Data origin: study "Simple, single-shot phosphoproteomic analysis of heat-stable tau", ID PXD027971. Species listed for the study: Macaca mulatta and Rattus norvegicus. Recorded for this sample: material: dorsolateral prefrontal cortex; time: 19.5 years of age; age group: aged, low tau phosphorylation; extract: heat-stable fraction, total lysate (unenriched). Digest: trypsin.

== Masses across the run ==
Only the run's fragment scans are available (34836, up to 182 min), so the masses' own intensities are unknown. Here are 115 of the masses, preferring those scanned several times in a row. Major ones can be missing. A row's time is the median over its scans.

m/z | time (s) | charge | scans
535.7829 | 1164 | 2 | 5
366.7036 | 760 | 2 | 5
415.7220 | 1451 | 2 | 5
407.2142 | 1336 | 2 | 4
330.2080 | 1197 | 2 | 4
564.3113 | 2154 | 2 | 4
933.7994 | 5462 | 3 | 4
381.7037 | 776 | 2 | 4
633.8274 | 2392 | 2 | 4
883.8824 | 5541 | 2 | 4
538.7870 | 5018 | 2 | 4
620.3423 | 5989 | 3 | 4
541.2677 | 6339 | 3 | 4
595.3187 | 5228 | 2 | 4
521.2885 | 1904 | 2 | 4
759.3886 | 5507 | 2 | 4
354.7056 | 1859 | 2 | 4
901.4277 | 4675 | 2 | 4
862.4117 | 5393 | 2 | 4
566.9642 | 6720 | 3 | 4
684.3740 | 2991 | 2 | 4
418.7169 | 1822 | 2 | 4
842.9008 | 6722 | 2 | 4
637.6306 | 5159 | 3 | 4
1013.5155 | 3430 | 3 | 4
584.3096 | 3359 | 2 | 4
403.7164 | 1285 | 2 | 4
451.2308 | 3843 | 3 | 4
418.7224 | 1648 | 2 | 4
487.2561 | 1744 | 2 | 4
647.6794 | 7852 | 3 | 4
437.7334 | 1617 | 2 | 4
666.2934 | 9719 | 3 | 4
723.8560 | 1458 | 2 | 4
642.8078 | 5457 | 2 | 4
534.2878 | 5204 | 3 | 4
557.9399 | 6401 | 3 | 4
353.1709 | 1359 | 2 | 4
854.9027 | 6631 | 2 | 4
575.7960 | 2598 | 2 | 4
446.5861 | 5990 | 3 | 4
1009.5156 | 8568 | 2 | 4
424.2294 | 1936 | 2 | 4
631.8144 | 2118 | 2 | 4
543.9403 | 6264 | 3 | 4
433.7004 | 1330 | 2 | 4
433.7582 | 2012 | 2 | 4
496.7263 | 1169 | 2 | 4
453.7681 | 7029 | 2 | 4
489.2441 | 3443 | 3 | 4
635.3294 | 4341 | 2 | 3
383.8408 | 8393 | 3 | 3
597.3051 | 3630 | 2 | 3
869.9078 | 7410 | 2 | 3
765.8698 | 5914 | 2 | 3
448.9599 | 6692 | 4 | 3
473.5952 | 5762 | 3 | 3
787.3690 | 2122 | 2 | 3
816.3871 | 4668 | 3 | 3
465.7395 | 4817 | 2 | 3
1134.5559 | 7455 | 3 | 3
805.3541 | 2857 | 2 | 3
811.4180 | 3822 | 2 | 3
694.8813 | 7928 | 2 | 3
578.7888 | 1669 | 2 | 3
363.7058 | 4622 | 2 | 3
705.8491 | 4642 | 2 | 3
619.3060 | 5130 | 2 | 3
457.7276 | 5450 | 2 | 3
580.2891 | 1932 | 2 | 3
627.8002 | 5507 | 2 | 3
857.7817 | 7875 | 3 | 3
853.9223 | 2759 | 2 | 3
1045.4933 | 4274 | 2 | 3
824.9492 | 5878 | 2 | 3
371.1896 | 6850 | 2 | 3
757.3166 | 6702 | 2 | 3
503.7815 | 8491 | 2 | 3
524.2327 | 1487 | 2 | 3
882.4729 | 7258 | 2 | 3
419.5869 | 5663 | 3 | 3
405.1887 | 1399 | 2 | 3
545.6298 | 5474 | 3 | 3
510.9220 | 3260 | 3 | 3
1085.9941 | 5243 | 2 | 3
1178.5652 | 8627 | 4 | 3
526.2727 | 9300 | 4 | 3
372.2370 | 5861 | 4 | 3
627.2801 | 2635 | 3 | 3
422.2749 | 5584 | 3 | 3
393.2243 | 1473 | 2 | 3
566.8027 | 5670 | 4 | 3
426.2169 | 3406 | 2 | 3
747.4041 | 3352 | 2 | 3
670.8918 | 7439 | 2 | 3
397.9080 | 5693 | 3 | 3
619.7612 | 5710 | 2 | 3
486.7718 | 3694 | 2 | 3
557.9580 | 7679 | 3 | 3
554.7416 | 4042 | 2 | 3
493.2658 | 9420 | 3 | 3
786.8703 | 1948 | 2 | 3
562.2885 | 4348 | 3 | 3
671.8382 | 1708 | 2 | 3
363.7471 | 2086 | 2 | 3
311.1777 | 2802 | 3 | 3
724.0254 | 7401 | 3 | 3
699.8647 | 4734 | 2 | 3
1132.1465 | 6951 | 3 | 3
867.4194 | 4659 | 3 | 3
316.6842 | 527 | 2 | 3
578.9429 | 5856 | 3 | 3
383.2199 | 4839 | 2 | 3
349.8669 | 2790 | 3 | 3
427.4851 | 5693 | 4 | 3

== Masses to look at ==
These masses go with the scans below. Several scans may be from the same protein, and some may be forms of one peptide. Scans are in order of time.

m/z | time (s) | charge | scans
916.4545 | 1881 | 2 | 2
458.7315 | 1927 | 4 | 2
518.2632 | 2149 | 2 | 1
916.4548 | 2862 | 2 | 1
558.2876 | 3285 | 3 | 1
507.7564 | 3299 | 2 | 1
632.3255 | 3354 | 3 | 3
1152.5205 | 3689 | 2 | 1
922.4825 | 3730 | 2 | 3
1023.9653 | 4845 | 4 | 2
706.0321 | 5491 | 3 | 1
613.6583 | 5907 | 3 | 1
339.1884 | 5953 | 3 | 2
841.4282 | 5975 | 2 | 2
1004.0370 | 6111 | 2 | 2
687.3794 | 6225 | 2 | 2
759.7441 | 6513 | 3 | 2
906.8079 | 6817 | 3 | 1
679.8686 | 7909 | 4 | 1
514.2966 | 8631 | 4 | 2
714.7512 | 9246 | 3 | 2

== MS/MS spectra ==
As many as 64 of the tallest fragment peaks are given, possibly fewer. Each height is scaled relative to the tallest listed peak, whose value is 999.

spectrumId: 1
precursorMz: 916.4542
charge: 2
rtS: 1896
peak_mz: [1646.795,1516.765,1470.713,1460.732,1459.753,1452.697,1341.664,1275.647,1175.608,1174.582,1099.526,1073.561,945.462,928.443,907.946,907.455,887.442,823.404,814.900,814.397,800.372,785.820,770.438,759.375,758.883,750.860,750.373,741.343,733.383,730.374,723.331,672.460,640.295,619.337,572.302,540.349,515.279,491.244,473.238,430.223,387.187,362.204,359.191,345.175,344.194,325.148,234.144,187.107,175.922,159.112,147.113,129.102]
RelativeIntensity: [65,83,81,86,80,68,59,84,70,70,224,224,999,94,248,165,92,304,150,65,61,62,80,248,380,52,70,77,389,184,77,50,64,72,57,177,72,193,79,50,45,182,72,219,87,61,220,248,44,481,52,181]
Possible identities:
1. SVEGPSTTKPDNKEQSK (99%)
Explained peaks: 945.462 y8; 159.112 a2; 733.383 y6; 758.883 y14++; 823.404 y15++; 907.946 precursor-NH3++; 187.107 b2; 1099.526 b11; 1073.561 y9; 234.144 y2; 345.175 y3-NH3; 491.244 y4; 730.374 y13++; 362.204 y3; 129.102 y1-H2O; 907.455 precursor-H2O++; 814.900 y15-NH3++; 928.443 y8-NH3; 887.442 b9; 344.194 y3-H2O; 1275.647 y11; 1516.765 y14; 1470.713 b14; 1459.753 y13; 473.238 y8++; 741.343 b8-H2O; 515.279 internal-PSTTK; 619.337 y5; 750.373 y14-NH3++; 1452.697 b14-H2O; 814.397 y15-H2O++; 640.295 b7-H2O; 1341.664 b13; 147.113 y1; 387.187 internal-PSTT

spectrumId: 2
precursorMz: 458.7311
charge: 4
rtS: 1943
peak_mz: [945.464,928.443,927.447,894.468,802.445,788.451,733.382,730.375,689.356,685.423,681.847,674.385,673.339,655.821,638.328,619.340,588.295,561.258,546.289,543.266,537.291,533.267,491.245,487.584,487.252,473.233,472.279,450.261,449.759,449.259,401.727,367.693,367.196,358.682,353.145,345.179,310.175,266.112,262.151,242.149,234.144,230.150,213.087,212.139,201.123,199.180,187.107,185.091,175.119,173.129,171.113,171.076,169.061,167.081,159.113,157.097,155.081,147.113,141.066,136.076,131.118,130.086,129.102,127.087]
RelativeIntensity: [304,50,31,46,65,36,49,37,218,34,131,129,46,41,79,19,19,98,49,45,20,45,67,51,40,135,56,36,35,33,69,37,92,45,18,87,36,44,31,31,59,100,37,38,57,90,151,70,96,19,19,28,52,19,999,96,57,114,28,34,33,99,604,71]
The same neutral mass as scan 1, in a different charge state. Shared peaks include scan 1's y1, y2, y4, y5, y6, y8, y8++ and y13++.
Possible identities:
1. SVEGPSTTKPDNKEQSK (99%)
Explained peaks: 159.113 a2; 129.102 y1-H2O; 945.464 y8; 187.107 b2; 473.233 y8++; 681.847 y12++; 147.113 y1; 230.150 internal-TK; 130.086 y1-NH3; 157.097 internal-PS-CO; 367.196 y6++; 345.179 y3-NH3; 638.328 y11++; 127.087 internal-GP-CO; 185.091 internal-PS; 491.245 y4; 234.144 y2; 155.081 internal-GP; 487.584 y13+++ isotope; 928.443 y8-NH3; 733.382 y6; 673.339 y12-NH3++; 358.682 y6-NH3++; 487.252 y13+++; 212.139 internal-TK-H2O; 213.087 internal-PD; 730.375 y13++; 310.175 y5++; 927.447 y8-H2O; 619.340 y5; 167.081 internal-PS-H2O

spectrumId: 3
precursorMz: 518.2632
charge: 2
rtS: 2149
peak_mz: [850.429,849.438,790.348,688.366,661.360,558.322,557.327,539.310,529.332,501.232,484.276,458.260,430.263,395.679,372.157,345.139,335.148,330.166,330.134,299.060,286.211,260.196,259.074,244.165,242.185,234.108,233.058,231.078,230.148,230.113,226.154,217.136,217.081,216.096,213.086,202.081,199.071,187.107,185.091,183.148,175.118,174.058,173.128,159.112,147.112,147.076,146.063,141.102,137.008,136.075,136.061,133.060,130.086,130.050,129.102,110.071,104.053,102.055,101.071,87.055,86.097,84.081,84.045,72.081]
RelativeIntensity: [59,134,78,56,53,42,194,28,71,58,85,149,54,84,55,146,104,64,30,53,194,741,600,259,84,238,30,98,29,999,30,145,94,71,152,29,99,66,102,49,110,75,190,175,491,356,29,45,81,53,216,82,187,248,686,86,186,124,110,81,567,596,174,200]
Possible identities:
1. KTEVVMNSQ (99%)
Explained peaks: 84.081 imm. K-NH3; 147.076 y1; 130.050 y1-NH3; 234.108 y2; 72.081 imm. V; 557.327 b5; 104.053 imm. M; 84.045 imm. E-H2O; 458.260 b4; 102.055 imm. E; 101.071 imm. Q; 217.081 y2-NH3; 87.055 imm. N; 529.332 a5; 216.096 y2-H2O; 688.366 b6; 430.263 a4; 230.148 b2

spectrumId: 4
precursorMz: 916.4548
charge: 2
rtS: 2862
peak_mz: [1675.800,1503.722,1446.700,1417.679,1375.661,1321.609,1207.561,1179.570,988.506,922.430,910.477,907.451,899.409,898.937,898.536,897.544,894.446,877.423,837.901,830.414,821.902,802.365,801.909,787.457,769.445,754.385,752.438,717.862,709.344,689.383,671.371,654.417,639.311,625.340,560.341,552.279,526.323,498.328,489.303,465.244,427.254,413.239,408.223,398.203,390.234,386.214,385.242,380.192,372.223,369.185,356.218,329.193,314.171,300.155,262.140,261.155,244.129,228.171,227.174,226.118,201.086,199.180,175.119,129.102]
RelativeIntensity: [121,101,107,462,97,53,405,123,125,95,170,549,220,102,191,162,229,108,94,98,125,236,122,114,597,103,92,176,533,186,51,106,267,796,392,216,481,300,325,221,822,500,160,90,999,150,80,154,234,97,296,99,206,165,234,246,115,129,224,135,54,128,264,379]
Possible identities:
1. ATGPAPGPSGEREPAAGPGR (99%)
Explained peaks: 625.340 y7; 907.451 precursor-H2O++; 709.344 y15-NH3++; 1417.679 y15-NH3; 1207.561 b13; 175.119 y1; 552.279 b7; 717.862 y15++; 910.477 y9; 380.192 b5-H2O; 386.214 y4; 226.118 internal-GPA; 821.902 y18-NH3++; 1179.570 a13; 801.909 y17++; 1446.700 b16; 754.385 y8; 1503.722 b17; 329.193 y3; 830.414 y18++; 1375.661 b15; 369.185 y4-NH3; 922.430 b11; 398.203 b5

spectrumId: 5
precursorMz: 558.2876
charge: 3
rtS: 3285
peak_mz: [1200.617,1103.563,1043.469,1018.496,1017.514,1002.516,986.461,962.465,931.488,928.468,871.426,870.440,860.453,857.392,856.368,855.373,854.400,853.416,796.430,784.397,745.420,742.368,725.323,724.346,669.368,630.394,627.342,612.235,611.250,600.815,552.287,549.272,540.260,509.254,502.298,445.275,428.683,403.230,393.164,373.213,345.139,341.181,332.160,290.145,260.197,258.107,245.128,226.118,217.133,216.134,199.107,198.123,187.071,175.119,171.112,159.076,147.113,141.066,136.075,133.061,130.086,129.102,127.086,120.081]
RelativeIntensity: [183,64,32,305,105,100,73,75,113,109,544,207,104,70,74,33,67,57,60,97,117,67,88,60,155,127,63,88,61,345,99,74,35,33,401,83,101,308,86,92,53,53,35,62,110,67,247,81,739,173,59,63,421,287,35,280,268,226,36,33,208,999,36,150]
Possible identities:
1. GEASKPTAADN[+0.9840]KVIDR (99%)
Explained peaks: 187.071 b2; 502.298 y4; 600.815 y11++; 403.230 y3; 175.119 y1; 159.076 a2; 1200.617 y11; 630.394 y5; 745.420 y6; 931.488 y8; 860.453 y7; 1002.516 y9; 552.287 y10++; 373.213 y6++; 258.107 b3; 742.368 b8; 1103.563 y10; 290.145 y2; 341.181 internal-PTAA; 345.139 b4; 1043.469 b11

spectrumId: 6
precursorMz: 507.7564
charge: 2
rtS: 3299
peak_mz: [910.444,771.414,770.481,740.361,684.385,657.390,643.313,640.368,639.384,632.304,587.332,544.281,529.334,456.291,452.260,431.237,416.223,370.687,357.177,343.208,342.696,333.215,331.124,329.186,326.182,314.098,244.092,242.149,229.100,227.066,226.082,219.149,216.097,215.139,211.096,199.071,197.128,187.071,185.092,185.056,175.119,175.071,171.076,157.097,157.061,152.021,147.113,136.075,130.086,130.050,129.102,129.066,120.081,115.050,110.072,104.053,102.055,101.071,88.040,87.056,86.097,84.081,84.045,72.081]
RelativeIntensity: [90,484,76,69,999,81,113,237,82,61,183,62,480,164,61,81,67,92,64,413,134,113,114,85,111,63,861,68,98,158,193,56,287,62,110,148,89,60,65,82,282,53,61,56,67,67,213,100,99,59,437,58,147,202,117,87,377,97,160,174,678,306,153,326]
Possible identities:
1. NESPMIPAR (99%)
Explained peaks: 684.385 y6; 244.092 b2; 86.097 imm. L/I; 771.414 y7; 343.208 y3; 102.055 imm. E; 216.097 a2; 175.119 y1; 226.082 b2-H2O; 587.332 y5; 87.056 a1; 456.291 y4; 227.066 b2-NH3; 84.045 imm. E-H2O; 342.696 y6++; 331.124 b3; 326.182 y3-NH3; 229.100 internal-PM; 104.053 imm. M; 185.092 internal-SP; 314.098 b3-NH3; 157.097 internal-SP-CO

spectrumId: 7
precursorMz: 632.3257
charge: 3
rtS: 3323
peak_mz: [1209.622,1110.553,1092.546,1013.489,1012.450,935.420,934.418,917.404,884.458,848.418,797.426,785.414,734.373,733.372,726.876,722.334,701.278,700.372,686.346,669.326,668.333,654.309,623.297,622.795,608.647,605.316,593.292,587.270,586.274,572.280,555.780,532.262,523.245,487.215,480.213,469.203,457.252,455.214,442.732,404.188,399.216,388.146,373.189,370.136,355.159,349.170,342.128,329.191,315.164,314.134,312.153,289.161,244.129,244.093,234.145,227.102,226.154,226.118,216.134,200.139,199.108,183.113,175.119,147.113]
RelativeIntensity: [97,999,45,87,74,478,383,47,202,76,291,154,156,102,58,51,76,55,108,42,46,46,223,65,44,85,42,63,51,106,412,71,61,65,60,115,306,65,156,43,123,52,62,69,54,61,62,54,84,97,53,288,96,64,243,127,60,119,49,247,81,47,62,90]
Possible identities:
1. AKDQGSVVPESPKDQGPR (99%)
Explained peaks: 1110.553 y10; 555.780 y10++; 457.252 y4; 797.426 y7; 200.139 b2; 884.458 y8; 442.732 y8++; 785.414 b8; 227.102 internal-PE; 399.216 y7++; 686.346 b7; 572.280 y5; 314.134 internal-PES; 1209.622 y11; 244.129 internal-KD; 605.316 y11++; 315.164 b3; 199.108 internal-PE-CO; 848.418 y16++; 244.093 internal-DQ; 175.119 y1; 226.154 internal-PK; 726.876 y14++; 700.372 y6; 329.191 y3; 388.146 internal-DQGS; 216.134 internal-KD-CO; 183.113 b2-NH3; 668.333 b7-H2O; 654.309 internal-PESPKD; 1092.546 y10-H2O; 608.647 y17+++; 669.326 b7-NH3

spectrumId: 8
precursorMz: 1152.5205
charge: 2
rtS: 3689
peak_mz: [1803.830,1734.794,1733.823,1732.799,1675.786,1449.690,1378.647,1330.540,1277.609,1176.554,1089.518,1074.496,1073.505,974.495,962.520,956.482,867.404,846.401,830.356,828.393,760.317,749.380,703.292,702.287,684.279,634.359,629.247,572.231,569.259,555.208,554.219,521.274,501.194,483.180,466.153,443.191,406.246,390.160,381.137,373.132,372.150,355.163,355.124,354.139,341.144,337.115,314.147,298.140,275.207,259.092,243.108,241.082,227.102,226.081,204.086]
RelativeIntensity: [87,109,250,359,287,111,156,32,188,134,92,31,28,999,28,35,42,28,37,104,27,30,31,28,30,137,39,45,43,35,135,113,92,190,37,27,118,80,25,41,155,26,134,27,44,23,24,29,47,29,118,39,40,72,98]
Possible identities:
1. EENQAGPEATTSDPQDLDMKK (99%)
Explained peaks: 974.495 y8; 1732.799 y16; 1675.786 y15; 483.180 b4-H2O; 1277.609 y11; 1378.647 y12; 372.150 internal-ENQ; 634.359 y5; 554.219 b5-H2O; 355.124 b3-H2O; 1176.554 y10; 243.108 internal-NQ; 406.246 y3; 521.274 y4; 1449.690 y13; 501.194 b4; 1089.518 y9; 1803.830 y17; 275.207 y2; 572.231 b5; 341.144 internal-DPQ; 569.259 internal-PQDLD; 373.132 b3; 227.102 internal-PE; 241.082 b2-H2O; 629.247 b6; 555.208 b5-NH3; 956.482 y8-H2O; 1330.540 b13; 749.380 y6; 259.092 b2; 298.140 internal-PEA; 354.139 internal-ENQ-H2O; 355.163 internal-AGPE; 314.147 internal-NQA

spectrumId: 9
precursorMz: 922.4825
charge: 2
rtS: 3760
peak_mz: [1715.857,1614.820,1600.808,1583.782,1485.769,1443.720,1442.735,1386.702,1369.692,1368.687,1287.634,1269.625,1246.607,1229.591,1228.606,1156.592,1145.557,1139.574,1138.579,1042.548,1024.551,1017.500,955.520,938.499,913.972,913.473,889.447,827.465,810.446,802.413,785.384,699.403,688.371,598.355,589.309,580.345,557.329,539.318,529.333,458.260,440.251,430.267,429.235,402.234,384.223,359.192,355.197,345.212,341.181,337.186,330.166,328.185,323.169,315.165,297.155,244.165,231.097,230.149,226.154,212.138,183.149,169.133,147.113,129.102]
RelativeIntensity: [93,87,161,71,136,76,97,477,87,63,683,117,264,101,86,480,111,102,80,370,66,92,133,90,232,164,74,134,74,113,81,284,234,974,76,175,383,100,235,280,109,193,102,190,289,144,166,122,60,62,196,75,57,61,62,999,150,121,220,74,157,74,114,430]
Compared with scan 3, this peptide measures about 808.44 Da heavier. Shared peaks include that scan's b2, b4, b5 and b6. Shifted by that mass: scan 3's y1 to 955.520 (y9 here), y2 to 1042.548 (y10 here).
Possible identities:
1. KTEVVMNSQQTPVGTPK (99%)
Explained peaks: 244.165 y2; 598.355 y6; 1287.634 y12; 1156.592 y11; 1386.702 y13; 129.102 y1-H2O; 557.329 b5; 1042.548 y10; 384.223 y4-H2O; 699.403 y7; 458.260 b4; 1246.607 b11; 529.333 a5; 688.371 b6; 913.972 precursor-NH3++; 226.154 y2-H2O; 330.166 internal-TEV; 430.267 a4; 402.234 y4; 580.345 y6-H2O; 355.197 internal-TPVG; 913.473 precursor-H2O++; 1600.808 b15; 231.097 internal-TE; 359.192 b3; 1485.769 y14; 827.465 y8; 955.520 y9; 345.212 y3; 230.149 b2; 1269.625 y12-H2O; 147.113 y1; 802.413 b7; 1145.557 b10; 440.251 b4-H2O; 1139.574 y11-NH3; 429.235 internal-TEVV; 1229.591 b11-NH3; 539.318 b5-H2O; 1442.735 b13; 1715.857 y16; 1017.500 b9; 938.499 y9-NH3; 1369.692 y13-H2O isotope; 1614.820 y15; 1228.606 b11-H2O; 785.384 b7-NH3; 1138.579 y11-H2O; 328.185 y3-NH3; 889.447 b8; 212.138 b2-H2O; 1583.782 b15-NH3; 1368.687 y13-H2O; 341.181 b3-H2O

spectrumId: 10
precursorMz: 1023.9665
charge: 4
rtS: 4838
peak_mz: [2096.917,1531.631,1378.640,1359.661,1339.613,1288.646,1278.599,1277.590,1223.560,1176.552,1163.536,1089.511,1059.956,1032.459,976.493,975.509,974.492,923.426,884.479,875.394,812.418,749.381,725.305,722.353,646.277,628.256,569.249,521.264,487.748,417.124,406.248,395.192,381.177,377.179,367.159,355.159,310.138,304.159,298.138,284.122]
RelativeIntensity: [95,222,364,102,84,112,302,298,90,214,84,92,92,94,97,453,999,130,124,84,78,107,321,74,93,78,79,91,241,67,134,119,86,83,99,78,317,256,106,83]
Possible identities:
1. EPAPPN[+0.9840]GSAAEPPAEAGSREENQAGPEATTSDPQDLDMKK selected as M+2 (50%)
2. EPAPPNGSAAEPPAEAGSREEN[+0.9840]QAGPEATTSDPQDLDMKK selected as M+2 (5%)
Explained peaks (first sequence): 974.492 y8; 1378.640 y12; 310.138 internal-PPN[+0.9840]; 1278.599 y11 isotope; 1277.590 y11; 487.748 y8++; 1176.552 y10; 406.248 y3; 395.192 b4; 749.381 y6; 298.138 b3; 367.159 internal-PPN[+0.9840]G; 646.277 b7-H2O; 1089.511 y9; 521.264 y4; 381.177 internal-APPN[+0.9840]; 875.394 b10-H2O; 284.122 internal-GPE; 377.179 b4-H2O; 569.249 internal-PQDLD; 355.159 internal-AGPE

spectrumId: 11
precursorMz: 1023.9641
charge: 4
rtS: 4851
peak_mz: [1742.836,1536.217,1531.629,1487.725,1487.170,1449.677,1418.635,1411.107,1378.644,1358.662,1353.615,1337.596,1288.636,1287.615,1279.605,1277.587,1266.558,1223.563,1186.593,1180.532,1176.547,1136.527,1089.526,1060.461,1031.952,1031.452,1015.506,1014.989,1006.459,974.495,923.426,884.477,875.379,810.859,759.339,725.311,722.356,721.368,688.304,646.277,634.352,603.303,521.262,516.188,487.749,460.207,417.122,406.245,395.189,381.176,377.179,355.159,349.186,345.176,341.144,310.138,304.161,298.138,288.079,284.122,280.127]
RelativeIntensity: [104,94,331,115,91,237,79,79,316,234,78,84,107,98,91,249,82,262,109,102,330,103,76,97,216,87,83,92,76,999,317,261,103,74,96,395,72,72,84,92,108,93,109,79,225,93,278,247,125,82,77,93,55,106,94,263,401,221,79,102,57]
Possible identities:
1. EPAPPN[+0.9840]GSAAEPPAEAGSREENQAGPEATTSDPQDLDMKK selected as M+2 (65%)
2. EPAPPNGSAAEPPAEAGSREEN[+0.9840]QAGPEATTSDPQDLDMKK selected as M+2 (20%)
3. EPAPPNGSAAEPPAEAGSREENQ[+0.9840]AGPEATTSDPQDLDMKK selected as M+2 (5%)
Explained peaks (first sequence): 974.495 y8; 1176.547 y10; 1378.644 y12; 310.138 internal-PPN[+0.9840]; 1277.587 y11; 406.245 y3; 1449.677 y13; 487.749 y8++; 298.138 b3; 395.189 b4; 634.352 y5; 875.379 b10-H2O; 284.122 internal-GPE; 341.144 internal-DPQ; 355.159 internal-AGPE; 646.277 b7-H2O; 381.176 internal-APPN[+0.9840]; 377.179 b4-H2O; 1089.526 y9; 280.127 b3-H2O

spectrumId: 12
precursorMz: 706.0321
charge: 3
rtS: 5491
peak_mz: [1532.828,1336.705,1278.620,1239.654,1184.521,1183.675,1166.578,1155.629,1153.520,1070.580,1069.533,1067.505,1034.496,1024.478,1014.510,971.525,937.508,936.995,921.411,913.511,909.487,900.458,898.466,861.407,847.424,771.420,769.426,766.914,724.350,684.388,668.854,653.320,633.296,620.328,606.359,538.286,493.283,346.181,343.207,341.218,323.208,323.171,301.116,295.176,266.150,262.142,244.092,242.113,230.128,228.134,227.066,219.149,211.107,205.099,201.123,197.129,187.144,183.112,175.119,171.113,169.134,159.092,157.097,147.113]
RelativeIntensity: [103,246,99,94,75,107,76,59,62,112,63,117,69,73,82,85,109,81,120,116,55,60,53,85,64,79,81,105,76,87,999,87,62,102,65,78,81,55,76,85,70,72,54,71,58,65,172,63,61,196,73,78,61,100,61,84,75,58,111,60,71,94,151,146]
Relative to scan 6, this peptide measures about 1101.58 Da heavier. The peaks in common include scan 6's y1, y3, y6 and y7.
Possible identities:
1. DQGPSVPVPPKNESPMIPAR (99%)
Explained peaks: 668.854 y12++; 1336.705 y12; 244.092 b2; 175.119 y1; 766.914 y14++; 1532.828 y14; 620.328 y11++; 1239.654 y11; 684.388 y6; 1014.510 y9; 936.995 y18++; 771.420 y7; 343.207 y3; 227.066 b2-NH3; 323.208 internal-PPK; 242.113 internal-GPS; 900.458 y8; 301.116 b3

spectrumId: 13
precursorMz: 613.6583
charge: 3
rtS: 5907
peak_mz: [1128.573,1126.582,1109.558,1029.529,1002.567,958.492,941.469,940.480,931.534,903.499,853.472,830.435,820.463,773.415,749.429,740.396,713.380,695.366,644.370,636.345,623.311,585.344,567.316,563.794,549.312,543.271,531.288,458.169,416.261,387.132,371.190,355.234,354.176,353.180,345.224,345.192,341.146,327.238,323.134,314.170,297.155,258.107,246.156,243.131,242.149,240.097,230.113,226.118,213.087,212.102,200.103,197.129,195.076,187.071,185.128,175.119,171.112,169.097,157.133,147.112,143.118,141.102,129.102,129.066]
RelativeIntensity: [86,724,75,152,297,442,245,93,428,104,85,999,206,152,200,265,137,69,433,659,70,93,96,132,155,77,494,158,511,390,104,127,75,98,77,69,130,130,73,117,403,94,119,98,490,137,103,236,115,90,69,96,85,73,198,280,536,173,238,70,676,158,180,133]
Possible identities:
1. AVAIETQPAQGELDAVAR (99%)
Explained peaks: 830.435 y8; 1126.582 y11; 143.118 a2; 171.112 b2; 416.261 y4; 531.288 y5; 242.149 b3; 958.492 y9; 644.370 y6; 297.155 internal-QPA; 175.119 y1; 941.469 y9-NH3; 157.133 internal-AI-CO; 226.118 internal-QP; 185.128 internal-AI; 169.097 internal-PA; 141.102 internal-PA-CO; 773.415 y7; 1029.529 y10; 713.380 b7; 563.794 y11++; 327.238 a4; 355.234 b4; 246.156 y2; 314.170 internal-AIE; 230.113 internal-TQ; 243.131 internal-IE; 567.316 b6-H2O; 940.480 y9-H2O; 212.102 internal-TQ-H2O; 345.224 y3; 1109.558 y11-NH3; 354.176 internal-PAQG; 187.071 internal-GE; 695.366 b7-H2O; 200.103 internal-AQ

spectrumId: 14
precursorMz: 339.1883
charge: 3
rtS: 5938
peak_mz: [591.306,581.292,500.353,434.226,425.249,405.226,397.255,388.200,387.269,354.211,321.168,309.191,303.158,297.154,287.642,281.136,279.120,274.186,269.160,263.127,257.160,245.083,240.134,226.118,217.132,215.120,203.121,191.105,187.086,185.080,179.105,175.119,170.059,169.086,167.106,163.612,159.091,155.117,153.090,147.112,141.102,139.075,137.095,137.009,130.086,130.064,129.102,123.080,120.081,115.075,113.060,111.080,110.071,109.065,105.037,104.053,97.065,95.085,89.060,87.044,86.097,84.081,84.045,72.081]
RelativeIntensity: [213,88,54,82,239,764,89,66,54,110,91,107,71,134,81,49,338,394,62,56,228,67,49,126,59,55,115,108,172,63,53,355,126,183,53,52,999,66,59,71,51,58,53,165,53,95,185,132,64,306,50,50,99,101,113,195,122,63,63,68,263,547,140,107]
Possible identities:
1. KAGPAWMVR (99%)
Explained peaks: 159.091 imm. W; 405.226 y3; 84.081 imm. K-NH3; 274.186 y2; 175.119 y1; 425.249 b5; 257.160 b3; 591.306 y4; 104.053 imm. M; 297.154 internal-AGPA; 226.118 internal-AGP; 354.211 b4; 72.081 imm. V; 397.255 a5; 287.642 y4-NH3++; 388.200 y3-NH3; 120.081 b3-H2O++; 240.134 b3-NH3

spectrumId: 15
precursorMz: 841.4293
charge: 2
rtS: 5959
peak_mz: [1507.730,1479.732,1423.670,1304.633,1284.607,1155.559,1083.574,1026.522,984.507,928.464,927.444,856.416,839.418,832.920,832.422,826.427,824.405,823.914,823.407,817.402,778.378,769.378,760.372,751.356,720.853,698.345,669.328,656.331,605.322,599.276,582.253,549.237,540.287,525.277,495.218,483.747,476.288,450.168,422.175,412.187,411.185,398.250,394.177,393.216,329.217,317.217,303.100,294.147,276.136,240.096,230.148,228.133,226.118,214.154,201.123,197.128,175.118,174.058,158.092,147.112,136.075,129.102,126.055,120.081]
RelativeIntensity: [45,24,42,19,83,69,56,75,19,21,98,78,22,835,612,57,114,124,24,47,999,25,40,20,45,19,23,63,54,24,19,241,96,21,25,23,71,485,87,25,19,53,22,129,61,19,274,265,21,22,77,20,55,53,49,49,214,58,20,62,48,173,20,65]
Possible identities:
1. QIREEVASAVSSSYR (99%)
Explained peaks: 832.920 precursor-NH3++; 832.422 precursor-H2O++; 175.118 y1; 927.444 y9; 1284.607 y12; 856.416 y8; 1026.522 y10; 1155.559 y11; 656.331 b5; 1083.574 b10; 214.154 a2; 398.250 b3; 136.075 imm. Y; 1507.730 b14; 720.853 y13++; 1423.670 y13-NH3; 495.218 y4-NH3; 769.378 y7; 599.276 y5; 1479.732 a14; 483.747 b9-H2O++; 158.092 y1-NH3; 582.253 y5-NH3; 984.507 b9; 698.345 y6

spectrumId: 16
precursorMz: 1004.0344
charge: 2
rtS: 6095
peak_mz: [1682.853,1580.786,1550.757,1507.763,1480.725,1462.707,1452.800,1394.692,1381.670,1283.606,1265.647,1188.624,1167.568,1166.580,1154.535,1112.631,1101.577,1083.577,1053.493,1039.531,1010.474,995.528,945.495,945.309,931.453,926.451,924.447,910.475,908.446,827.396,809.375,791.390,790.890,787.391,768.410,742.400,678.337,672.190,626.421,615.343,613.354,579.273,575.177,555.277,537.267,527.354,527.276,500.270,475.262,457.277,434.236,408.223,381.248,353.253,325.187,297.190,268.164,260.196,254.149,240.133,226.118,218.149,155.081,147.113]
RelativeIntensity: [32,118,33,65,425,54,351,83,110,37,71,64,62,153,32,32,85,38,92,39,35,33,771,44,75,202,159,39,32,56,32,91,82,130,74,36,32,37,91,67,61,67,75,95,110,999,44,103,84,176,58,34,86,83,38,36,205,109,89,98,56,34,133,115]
Possible identities:
1. GPVATEPDKDQGSVVPGLLK (90%)
Explained peaks: 527.354 y5; 1480.725 b15; 1452.800 y14; 268.164 internal-PVA; 155.081 b2; 147.113 y1; 537.267 b6-H2O; 1381.670 b14; 260.196 y2; 555.277 b6; 626.421 y6; 254.149 b3; 381.248 internal-PGLL; 1462.707 b15-H2O; 325.187 b4; 297.190 a4; 1010.474 b10; 408.223 b5-H2O; 995.528 precursor-NH3++; 1112.631 y11

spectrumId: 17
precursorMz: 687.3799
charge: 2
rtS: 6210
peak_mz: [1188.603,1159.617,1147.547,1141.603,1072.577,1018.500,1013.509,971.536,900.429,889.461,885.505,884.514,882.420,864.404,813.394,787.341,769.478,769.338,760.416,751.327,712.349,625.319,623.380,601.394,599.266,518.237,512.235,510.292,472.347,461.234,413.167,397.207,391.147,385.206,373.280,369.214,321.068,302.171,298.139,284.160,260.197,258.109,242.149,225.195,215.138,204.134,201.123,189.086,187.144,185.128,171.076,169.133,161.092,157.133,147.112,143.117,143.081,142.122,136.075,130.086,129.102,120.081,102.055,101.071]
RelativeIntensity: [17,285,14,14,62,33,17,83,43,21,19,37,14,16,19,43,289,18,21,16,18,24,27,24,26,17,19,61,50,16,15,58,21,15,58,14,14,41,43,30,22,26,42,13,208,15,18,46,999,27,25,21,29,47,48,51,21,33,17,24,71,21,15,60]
Possible identities:
1. TISTSDPAEVLIK (99%)
Explained peaks: 187.144 a2; 769.478 y7; 1159.617 y11; 215.138 b2; 971.536 y9; 129.102 y1-H2O; 1072.577 y10; 510.292 internal-PAEVL; 397.207 internal-PAEV; 373.280 y3; 472.347 y4; 147.112 y1; 189.086 internal-ST; 298.139 internal-PAE; 302.171 b3; 884.514 y8; 284.160 b3-H2O; 161.092 internal-ST-CO; 171.076 internal-ST-H2O; 130.086 y1-NH3; 601.394 y5; 260.197 y2; 391.147 internal-STSD; 201.123 internal-IS; 413.167 internal-DPAE; 385.206 b4-H2O; 102.055 imm. E; 1141.603 y11-H2O
Another precursor seems to contribute: ALGLEESLVQEGK, charge 2, m/z 686.87; its peaks: 185.128 b2; 204.134 y2; 242.149 b3; 461.234 y4; 760.416 y7; 889.461 y8; 1018.500 y9; 1188.603 y11

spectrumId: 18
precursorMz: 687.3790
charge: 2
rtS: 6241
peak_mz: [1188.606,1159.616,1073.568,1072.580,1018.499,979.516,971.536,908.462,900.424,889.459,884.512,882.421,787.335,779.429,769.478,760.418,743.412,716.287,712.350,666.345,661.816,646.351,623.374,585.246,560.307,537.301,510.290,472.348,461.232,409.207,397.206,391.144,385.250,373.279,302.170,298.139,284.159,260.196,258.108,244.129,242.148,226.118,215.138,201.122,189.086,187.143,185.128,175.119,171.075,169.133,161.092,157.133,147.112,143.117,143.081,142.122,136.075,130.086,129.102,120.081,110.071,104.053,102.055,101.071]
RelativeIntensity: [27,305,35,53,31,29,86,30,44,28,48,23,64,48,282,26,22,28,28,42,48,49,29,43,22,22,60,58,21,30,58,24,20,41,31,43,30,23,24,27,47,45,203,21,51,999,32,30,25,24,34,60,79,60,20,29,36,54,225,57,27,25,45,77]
Same precursor as scan 17. The peaks in common include scan 17's y2, y3, y4, y7, y8, y9, y10 and y11.
Possible identities:
1. TISTSDPAEVLIK (99%)
Explained peaks: 187.143 a2; 1159.616 y11; 769.478 y7; 129.102 y1-H2O; 215.138 b2; 971.536 y9; 147.112 y1; 510.290 internal-PAEVL; 397.206 internal-PAEV; 472.348 y4; 130.086 y1-NH3; 1072.580 y10; 189.086 internal-ST; 884.512 y8; 102.055 imm. E; 298.139 internal-PAE; 373.279 y3; 161.092 internal-ST-CO; 302.170 b3; 284.159 b3-H2O; 623.374 internal-PAEVLI; 171.075 internal-ST-H2O; 391.144 internal-STSD; 260.196 y2; 201.122 internal-IS

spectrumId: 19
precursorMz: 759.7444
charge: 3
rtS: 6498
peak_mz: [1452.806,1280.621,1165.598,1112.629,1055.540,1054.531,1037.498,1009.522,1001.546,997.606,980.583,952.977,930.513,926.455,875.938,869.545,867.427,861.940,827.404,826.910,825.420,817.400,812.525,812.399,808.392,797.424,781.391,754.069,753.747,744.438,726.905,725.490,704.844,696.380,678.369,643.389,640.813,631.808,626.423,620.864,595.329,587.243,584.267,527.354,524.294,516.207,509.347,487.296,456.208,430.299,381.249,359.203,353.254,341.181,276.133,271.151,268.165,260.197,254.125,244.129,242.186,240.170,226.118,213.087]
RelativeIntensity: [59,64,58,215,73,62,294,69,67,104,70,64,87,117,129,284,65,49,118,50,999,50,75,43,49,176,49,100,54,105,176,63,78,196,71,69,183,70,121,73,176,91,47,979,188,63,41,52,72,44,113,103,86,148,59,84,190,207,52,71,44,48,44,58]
Compared with scan 16, the neutral mass is about 270.16 Da heavier. Shared peaks include scan 16's y2, y5, y6, y11 and y14. Shifted by that mass: scan 16's b3 to 524.294 (b5 here), b6 to 825.420 (b8 here), b10 to 1280.621 (b12 here).
Possible identities:
1. NRGPVATEPDKDQGSVVPGLLK (99%)
Explained peaks: 825.420 b8; 527.354 y5; 1037.498 b10; 869.545 y9; 1112.629 y11; 260.197 y2; 696.380 b7; 268.165 internal-PVA; 524.294 b5; 640.813 b12++; 595.329 b6; 797.424 a8; 726.905 y14++; 341.181 internal-PDK; 875.938 b17++; 626.423 y6; 381.249 internal-PGLL; 997.606 y10; 754.069 precursor-NH3+++; 271.151 b2; 704.844 b13++; 812.525 y8; 620.864 y12++; 456.208 internal-PDKD; 244.129 internal-DK; 631.808 b12-H2O++; 980.583 y10-NH3; 1009.522 b20++; 867.427 b17-NH3++; 952.977 b19++; 1280.621 b12; 725.490 y7; 1452.806 y14; 213.087 internal-PD; 1165.598 b11; 753.747 precursor-H2O+++; 254.125 b2-NH3; 817.400 b16-H2O++; 808.392 b8-NH3; 584.267 internal-PDKDQ; 430.299 y4; 242.186 y2-H2O

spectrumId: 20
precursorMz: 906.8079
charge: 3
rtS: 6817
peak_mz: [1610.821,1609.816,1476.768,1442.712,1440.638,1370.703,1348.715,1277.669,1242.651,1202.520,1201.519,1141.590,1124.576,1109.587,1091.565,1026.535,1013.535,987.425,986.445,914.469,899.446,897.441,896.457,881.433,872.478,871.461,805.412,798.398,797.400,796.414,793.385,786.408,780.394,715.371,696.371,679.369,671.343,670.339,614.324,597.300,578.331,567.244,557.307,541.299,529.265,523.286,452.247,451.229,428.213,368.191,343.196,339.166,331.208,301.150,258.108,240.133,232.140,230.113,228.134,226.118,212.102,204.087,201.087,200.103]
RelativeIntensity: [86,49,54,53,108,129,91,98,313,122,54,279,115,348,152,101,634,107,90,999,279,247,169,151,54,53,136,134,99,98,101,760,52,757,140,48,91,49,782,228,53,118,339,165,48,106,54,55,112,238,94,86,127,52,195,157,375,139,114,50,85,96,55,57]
Possible identities:
1. AEGLGLEQTPLPAAQTQVQATGPEVGR (99%)
Explained peaks: 914.469 y9; 614.324 y6; 786.408 y8; 715.371 y7; 1013.535 y10; 232.140 y2; 1109.587 b11; 557.307 y5; 1242.651 y12; 1141.590 y11; 899.446 b9; 897.441 y9-NH3; 368.191 internal-PAAQ; 597.300 y6-NH3; 258.108 b3; 896.457 y9-H2O; 541.299 b6; 240.133 internal-PAA; 1091.565 b11-H2O; 881.433 b9-H2O; 230.113 a3; 805.412 y16++; 798.398 b8; 1370.703 y13; 331.208 y3; 1124.576 y11-NH3; 228.134 internal-QV; 428.213 b5; 523.286 b6-H2O; 796.414 y16-H2O++; 1277.669 b13; 1348.715 b14; 1610.821 y16 isotope; 200.103 internal-AQ; 201.087 b2; 1476.768 b15; 578.331 internal-PLPAAQ; 301.150 internal-AQT; 780.394 b8-H2O; 670.339 b7; 1609.816 y16

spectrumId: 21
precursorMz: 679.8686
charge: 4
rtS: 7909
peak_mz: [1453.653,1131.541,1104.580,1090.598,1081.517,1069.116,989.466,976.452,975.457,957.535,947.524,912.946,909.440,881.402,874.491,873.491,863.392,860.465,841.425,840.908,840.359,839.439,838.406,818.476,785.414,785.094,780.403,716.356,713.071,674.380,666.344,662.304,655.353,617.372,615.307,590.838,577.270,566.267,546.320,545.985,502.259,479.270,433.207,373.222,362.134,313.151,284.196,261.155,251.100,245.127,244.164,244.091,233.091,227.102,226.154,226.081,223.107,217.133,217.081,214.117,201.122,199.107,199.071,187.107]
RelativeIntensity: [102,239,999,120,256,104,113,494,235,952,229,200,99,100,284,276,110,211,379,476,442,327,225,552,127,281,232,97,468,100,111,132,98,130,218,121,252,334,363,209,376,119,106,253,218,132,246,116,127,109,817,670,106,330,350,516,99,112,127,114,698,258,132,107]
Possible identities:
1. SLYSEPFKEPPKVEKPSVQSSKPK (90%)
Explained peaks: 957.535 y9; 244.164 y2; 201.122 b2; 818.476 y15++; 713.071 y19+++; 546.320 y5; 226.154 y2-H2O; 839.439 y22+++; 874.491 y16-NH3++; 785.094 y21+++; 1081.517 b9; 373.222 internal-PFK; 545.985 y15+++; 479.270 y9++; 433.207 b4-H2O; 1069.116 y19++; 674.380 y6

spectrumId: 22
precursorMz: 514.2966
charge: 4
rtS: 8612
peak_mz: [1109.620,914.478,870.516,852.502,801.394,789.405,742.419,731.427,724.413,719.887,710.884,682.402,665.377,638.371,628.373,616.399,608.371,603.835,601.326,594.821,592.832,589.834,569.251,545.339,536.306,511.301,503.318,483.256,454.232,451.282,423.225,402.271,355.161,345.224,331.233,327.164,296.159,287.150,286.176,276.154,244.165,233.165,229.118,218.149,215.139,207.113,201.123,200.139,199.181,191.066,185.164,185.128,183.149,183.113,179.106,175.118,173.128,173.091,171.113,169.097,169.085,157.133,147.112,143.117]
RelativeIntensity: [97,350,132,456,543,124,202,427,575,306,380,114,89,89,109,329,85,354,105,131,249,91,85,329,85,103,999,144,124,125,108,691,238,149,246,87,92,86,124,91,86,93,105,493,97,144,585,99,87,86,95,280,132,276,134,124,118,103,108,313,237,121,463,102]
Possible identities:
1. EVFRPLKPAGEVDLTALAK (99%)
Explained peaks: 503.318 y5; 402.271 y4; 201.123 a2; 724.413 b6-H2O; 218.149 y2; 147.112 y1; 852.502 b7-H2O; 731.427 y7; 710.884 b13-H2O++; 603.835 b11-H2O++; 616.399 y6; 169.097 internal-PA; 719.887 b13++; 185.128 internal-AL; 592.832 y12++; 331.233 y3; 355.161 internal-PAGE; 742.419 b6; 870.516 b7; 454.232 internal-PAGEV; 286.176 internal-LTA; 157.133 internal-AL-CO; 229.118 b2; 173.091 internal-TA; 511.301 b9-NH3++; 200.139 y2-H2O; 215.139 internal-LT; 569.251 internal-PAGEVD

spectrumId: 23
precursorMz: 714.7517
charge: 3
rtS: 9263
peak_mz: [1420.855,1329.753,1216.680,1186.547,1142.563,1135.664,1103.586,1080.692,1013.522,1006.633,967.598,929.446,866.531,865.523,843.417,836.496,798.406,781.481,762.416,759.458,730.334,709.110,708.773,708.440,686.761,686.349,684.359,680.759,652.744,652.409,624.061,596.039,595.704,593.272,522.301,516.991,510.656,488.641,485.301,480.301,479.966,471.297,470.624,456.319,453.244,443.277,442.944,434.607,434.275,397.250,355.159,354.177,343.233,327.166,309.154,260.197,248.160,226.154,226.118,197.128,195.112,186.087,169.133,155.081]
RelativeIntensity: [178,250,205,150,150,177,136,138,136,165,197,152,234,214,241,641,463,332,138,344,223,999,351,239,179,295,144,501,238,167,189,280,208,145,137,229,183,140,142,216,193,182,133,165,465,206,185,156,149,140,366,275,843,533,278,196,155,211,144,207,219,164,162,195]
Possible identities:
1. QGSVVPGPPKDLGPMILLPVK (90%)
Explained peaks: 343.233 y3; 836.496 y16++; 453.244 b5-H2O; 355.159 b4-NH3; 759.458 y14++; 354.177 b4-H2O; 967.598 y9; 471.297 internal-MILL; 1420.855 y13; 456.319 y4; 186.087 b2; 1080.692 y10

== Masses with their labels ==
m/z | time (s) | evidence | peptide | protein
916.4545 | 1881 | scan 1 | SVEGPSTTKPDNKEQSK | MAP6
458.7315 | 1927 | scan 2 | SVEGPSTTKPDNKEQSK | MAP6
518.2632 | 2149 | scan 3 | KTEVVMNSQ | PALM
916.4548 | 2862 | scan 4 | ATGPAPGPSGEREPAAGPGR | MAP6
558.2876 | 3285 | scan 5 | GEASKPTAADN[+0.9840]KVIDR | MAP6
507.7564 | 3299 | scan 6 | NESPMIPAR | MAP6
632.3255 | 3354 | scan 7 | AKDQGSVVPESPKDQGPR | MAP6
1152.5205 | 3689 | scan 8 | EENQAGPEATTSDPQDLDMKK | PALM
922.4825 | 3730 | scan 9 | KTEVVMNSQQTPVGTPK | PALM
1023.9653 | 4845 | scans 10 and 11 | EPAPPN[+0.9840]GSAAEPPAEAGSREENQAGPEATTSDPQDLDMKK selected as M+2 (uncertain) | PALM
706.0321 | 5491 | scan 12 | DQGPSVPVPPKNESPMIPAR | MAP6
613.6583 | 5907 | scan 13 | AVAIETQPAQGELDAVAR | MAP6
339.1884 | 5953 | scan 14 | KAGPAWMVR | MAP6
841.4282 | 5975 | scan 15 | QIREEVASAVSSSYR | MAP6
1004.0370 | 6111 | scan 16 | GPVATEPDKDQGSVVPGLLK | MAP6
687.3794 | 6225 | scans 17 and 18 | TISTSDPAEVLIK | MTDH
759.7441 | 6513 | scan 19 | NRGPVATEPDKDQGSVVPGLLK | MAP6
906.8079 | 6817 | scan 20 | AEGLGLEQTPLPAAQTQVQATGPEVGR | MAP6
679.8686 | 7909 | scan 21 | SLYSEPFKEPPKVEKPSVQSSKPK | MAP6
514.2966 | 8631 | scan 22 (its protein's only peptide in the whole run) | EVFRPLKPAGEVDLTALAK | non-specific serine/threonine protein kinase (H9G226) (rests on one peptide)
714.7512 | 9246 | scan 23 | QGSVVPGPPKDLGPMILLPVK | MAP6

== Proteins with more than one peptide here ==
- Scans 1, 2, 4, 5, 6, 7, 12, 13, 14, 15, 16, 19, 20, 21 and 23: 14 peptides of Microtubule associated protein 6 (MAP6, A0A5F8AFI8). These scans cover residues 65-102, 242-250, 252-278, 289-303, 343-358, 363-386, 413-429, 452-473, 486-506 and 529-566 of its 792 residues.
- Scans 3, 8, 9 and 11: 4 peptides of Paralemmin-1 (PALM, A0A1D5QN16). These scans cover residues 131-147 and 339-378 of its 387 residues. Scan 10 may belong here too.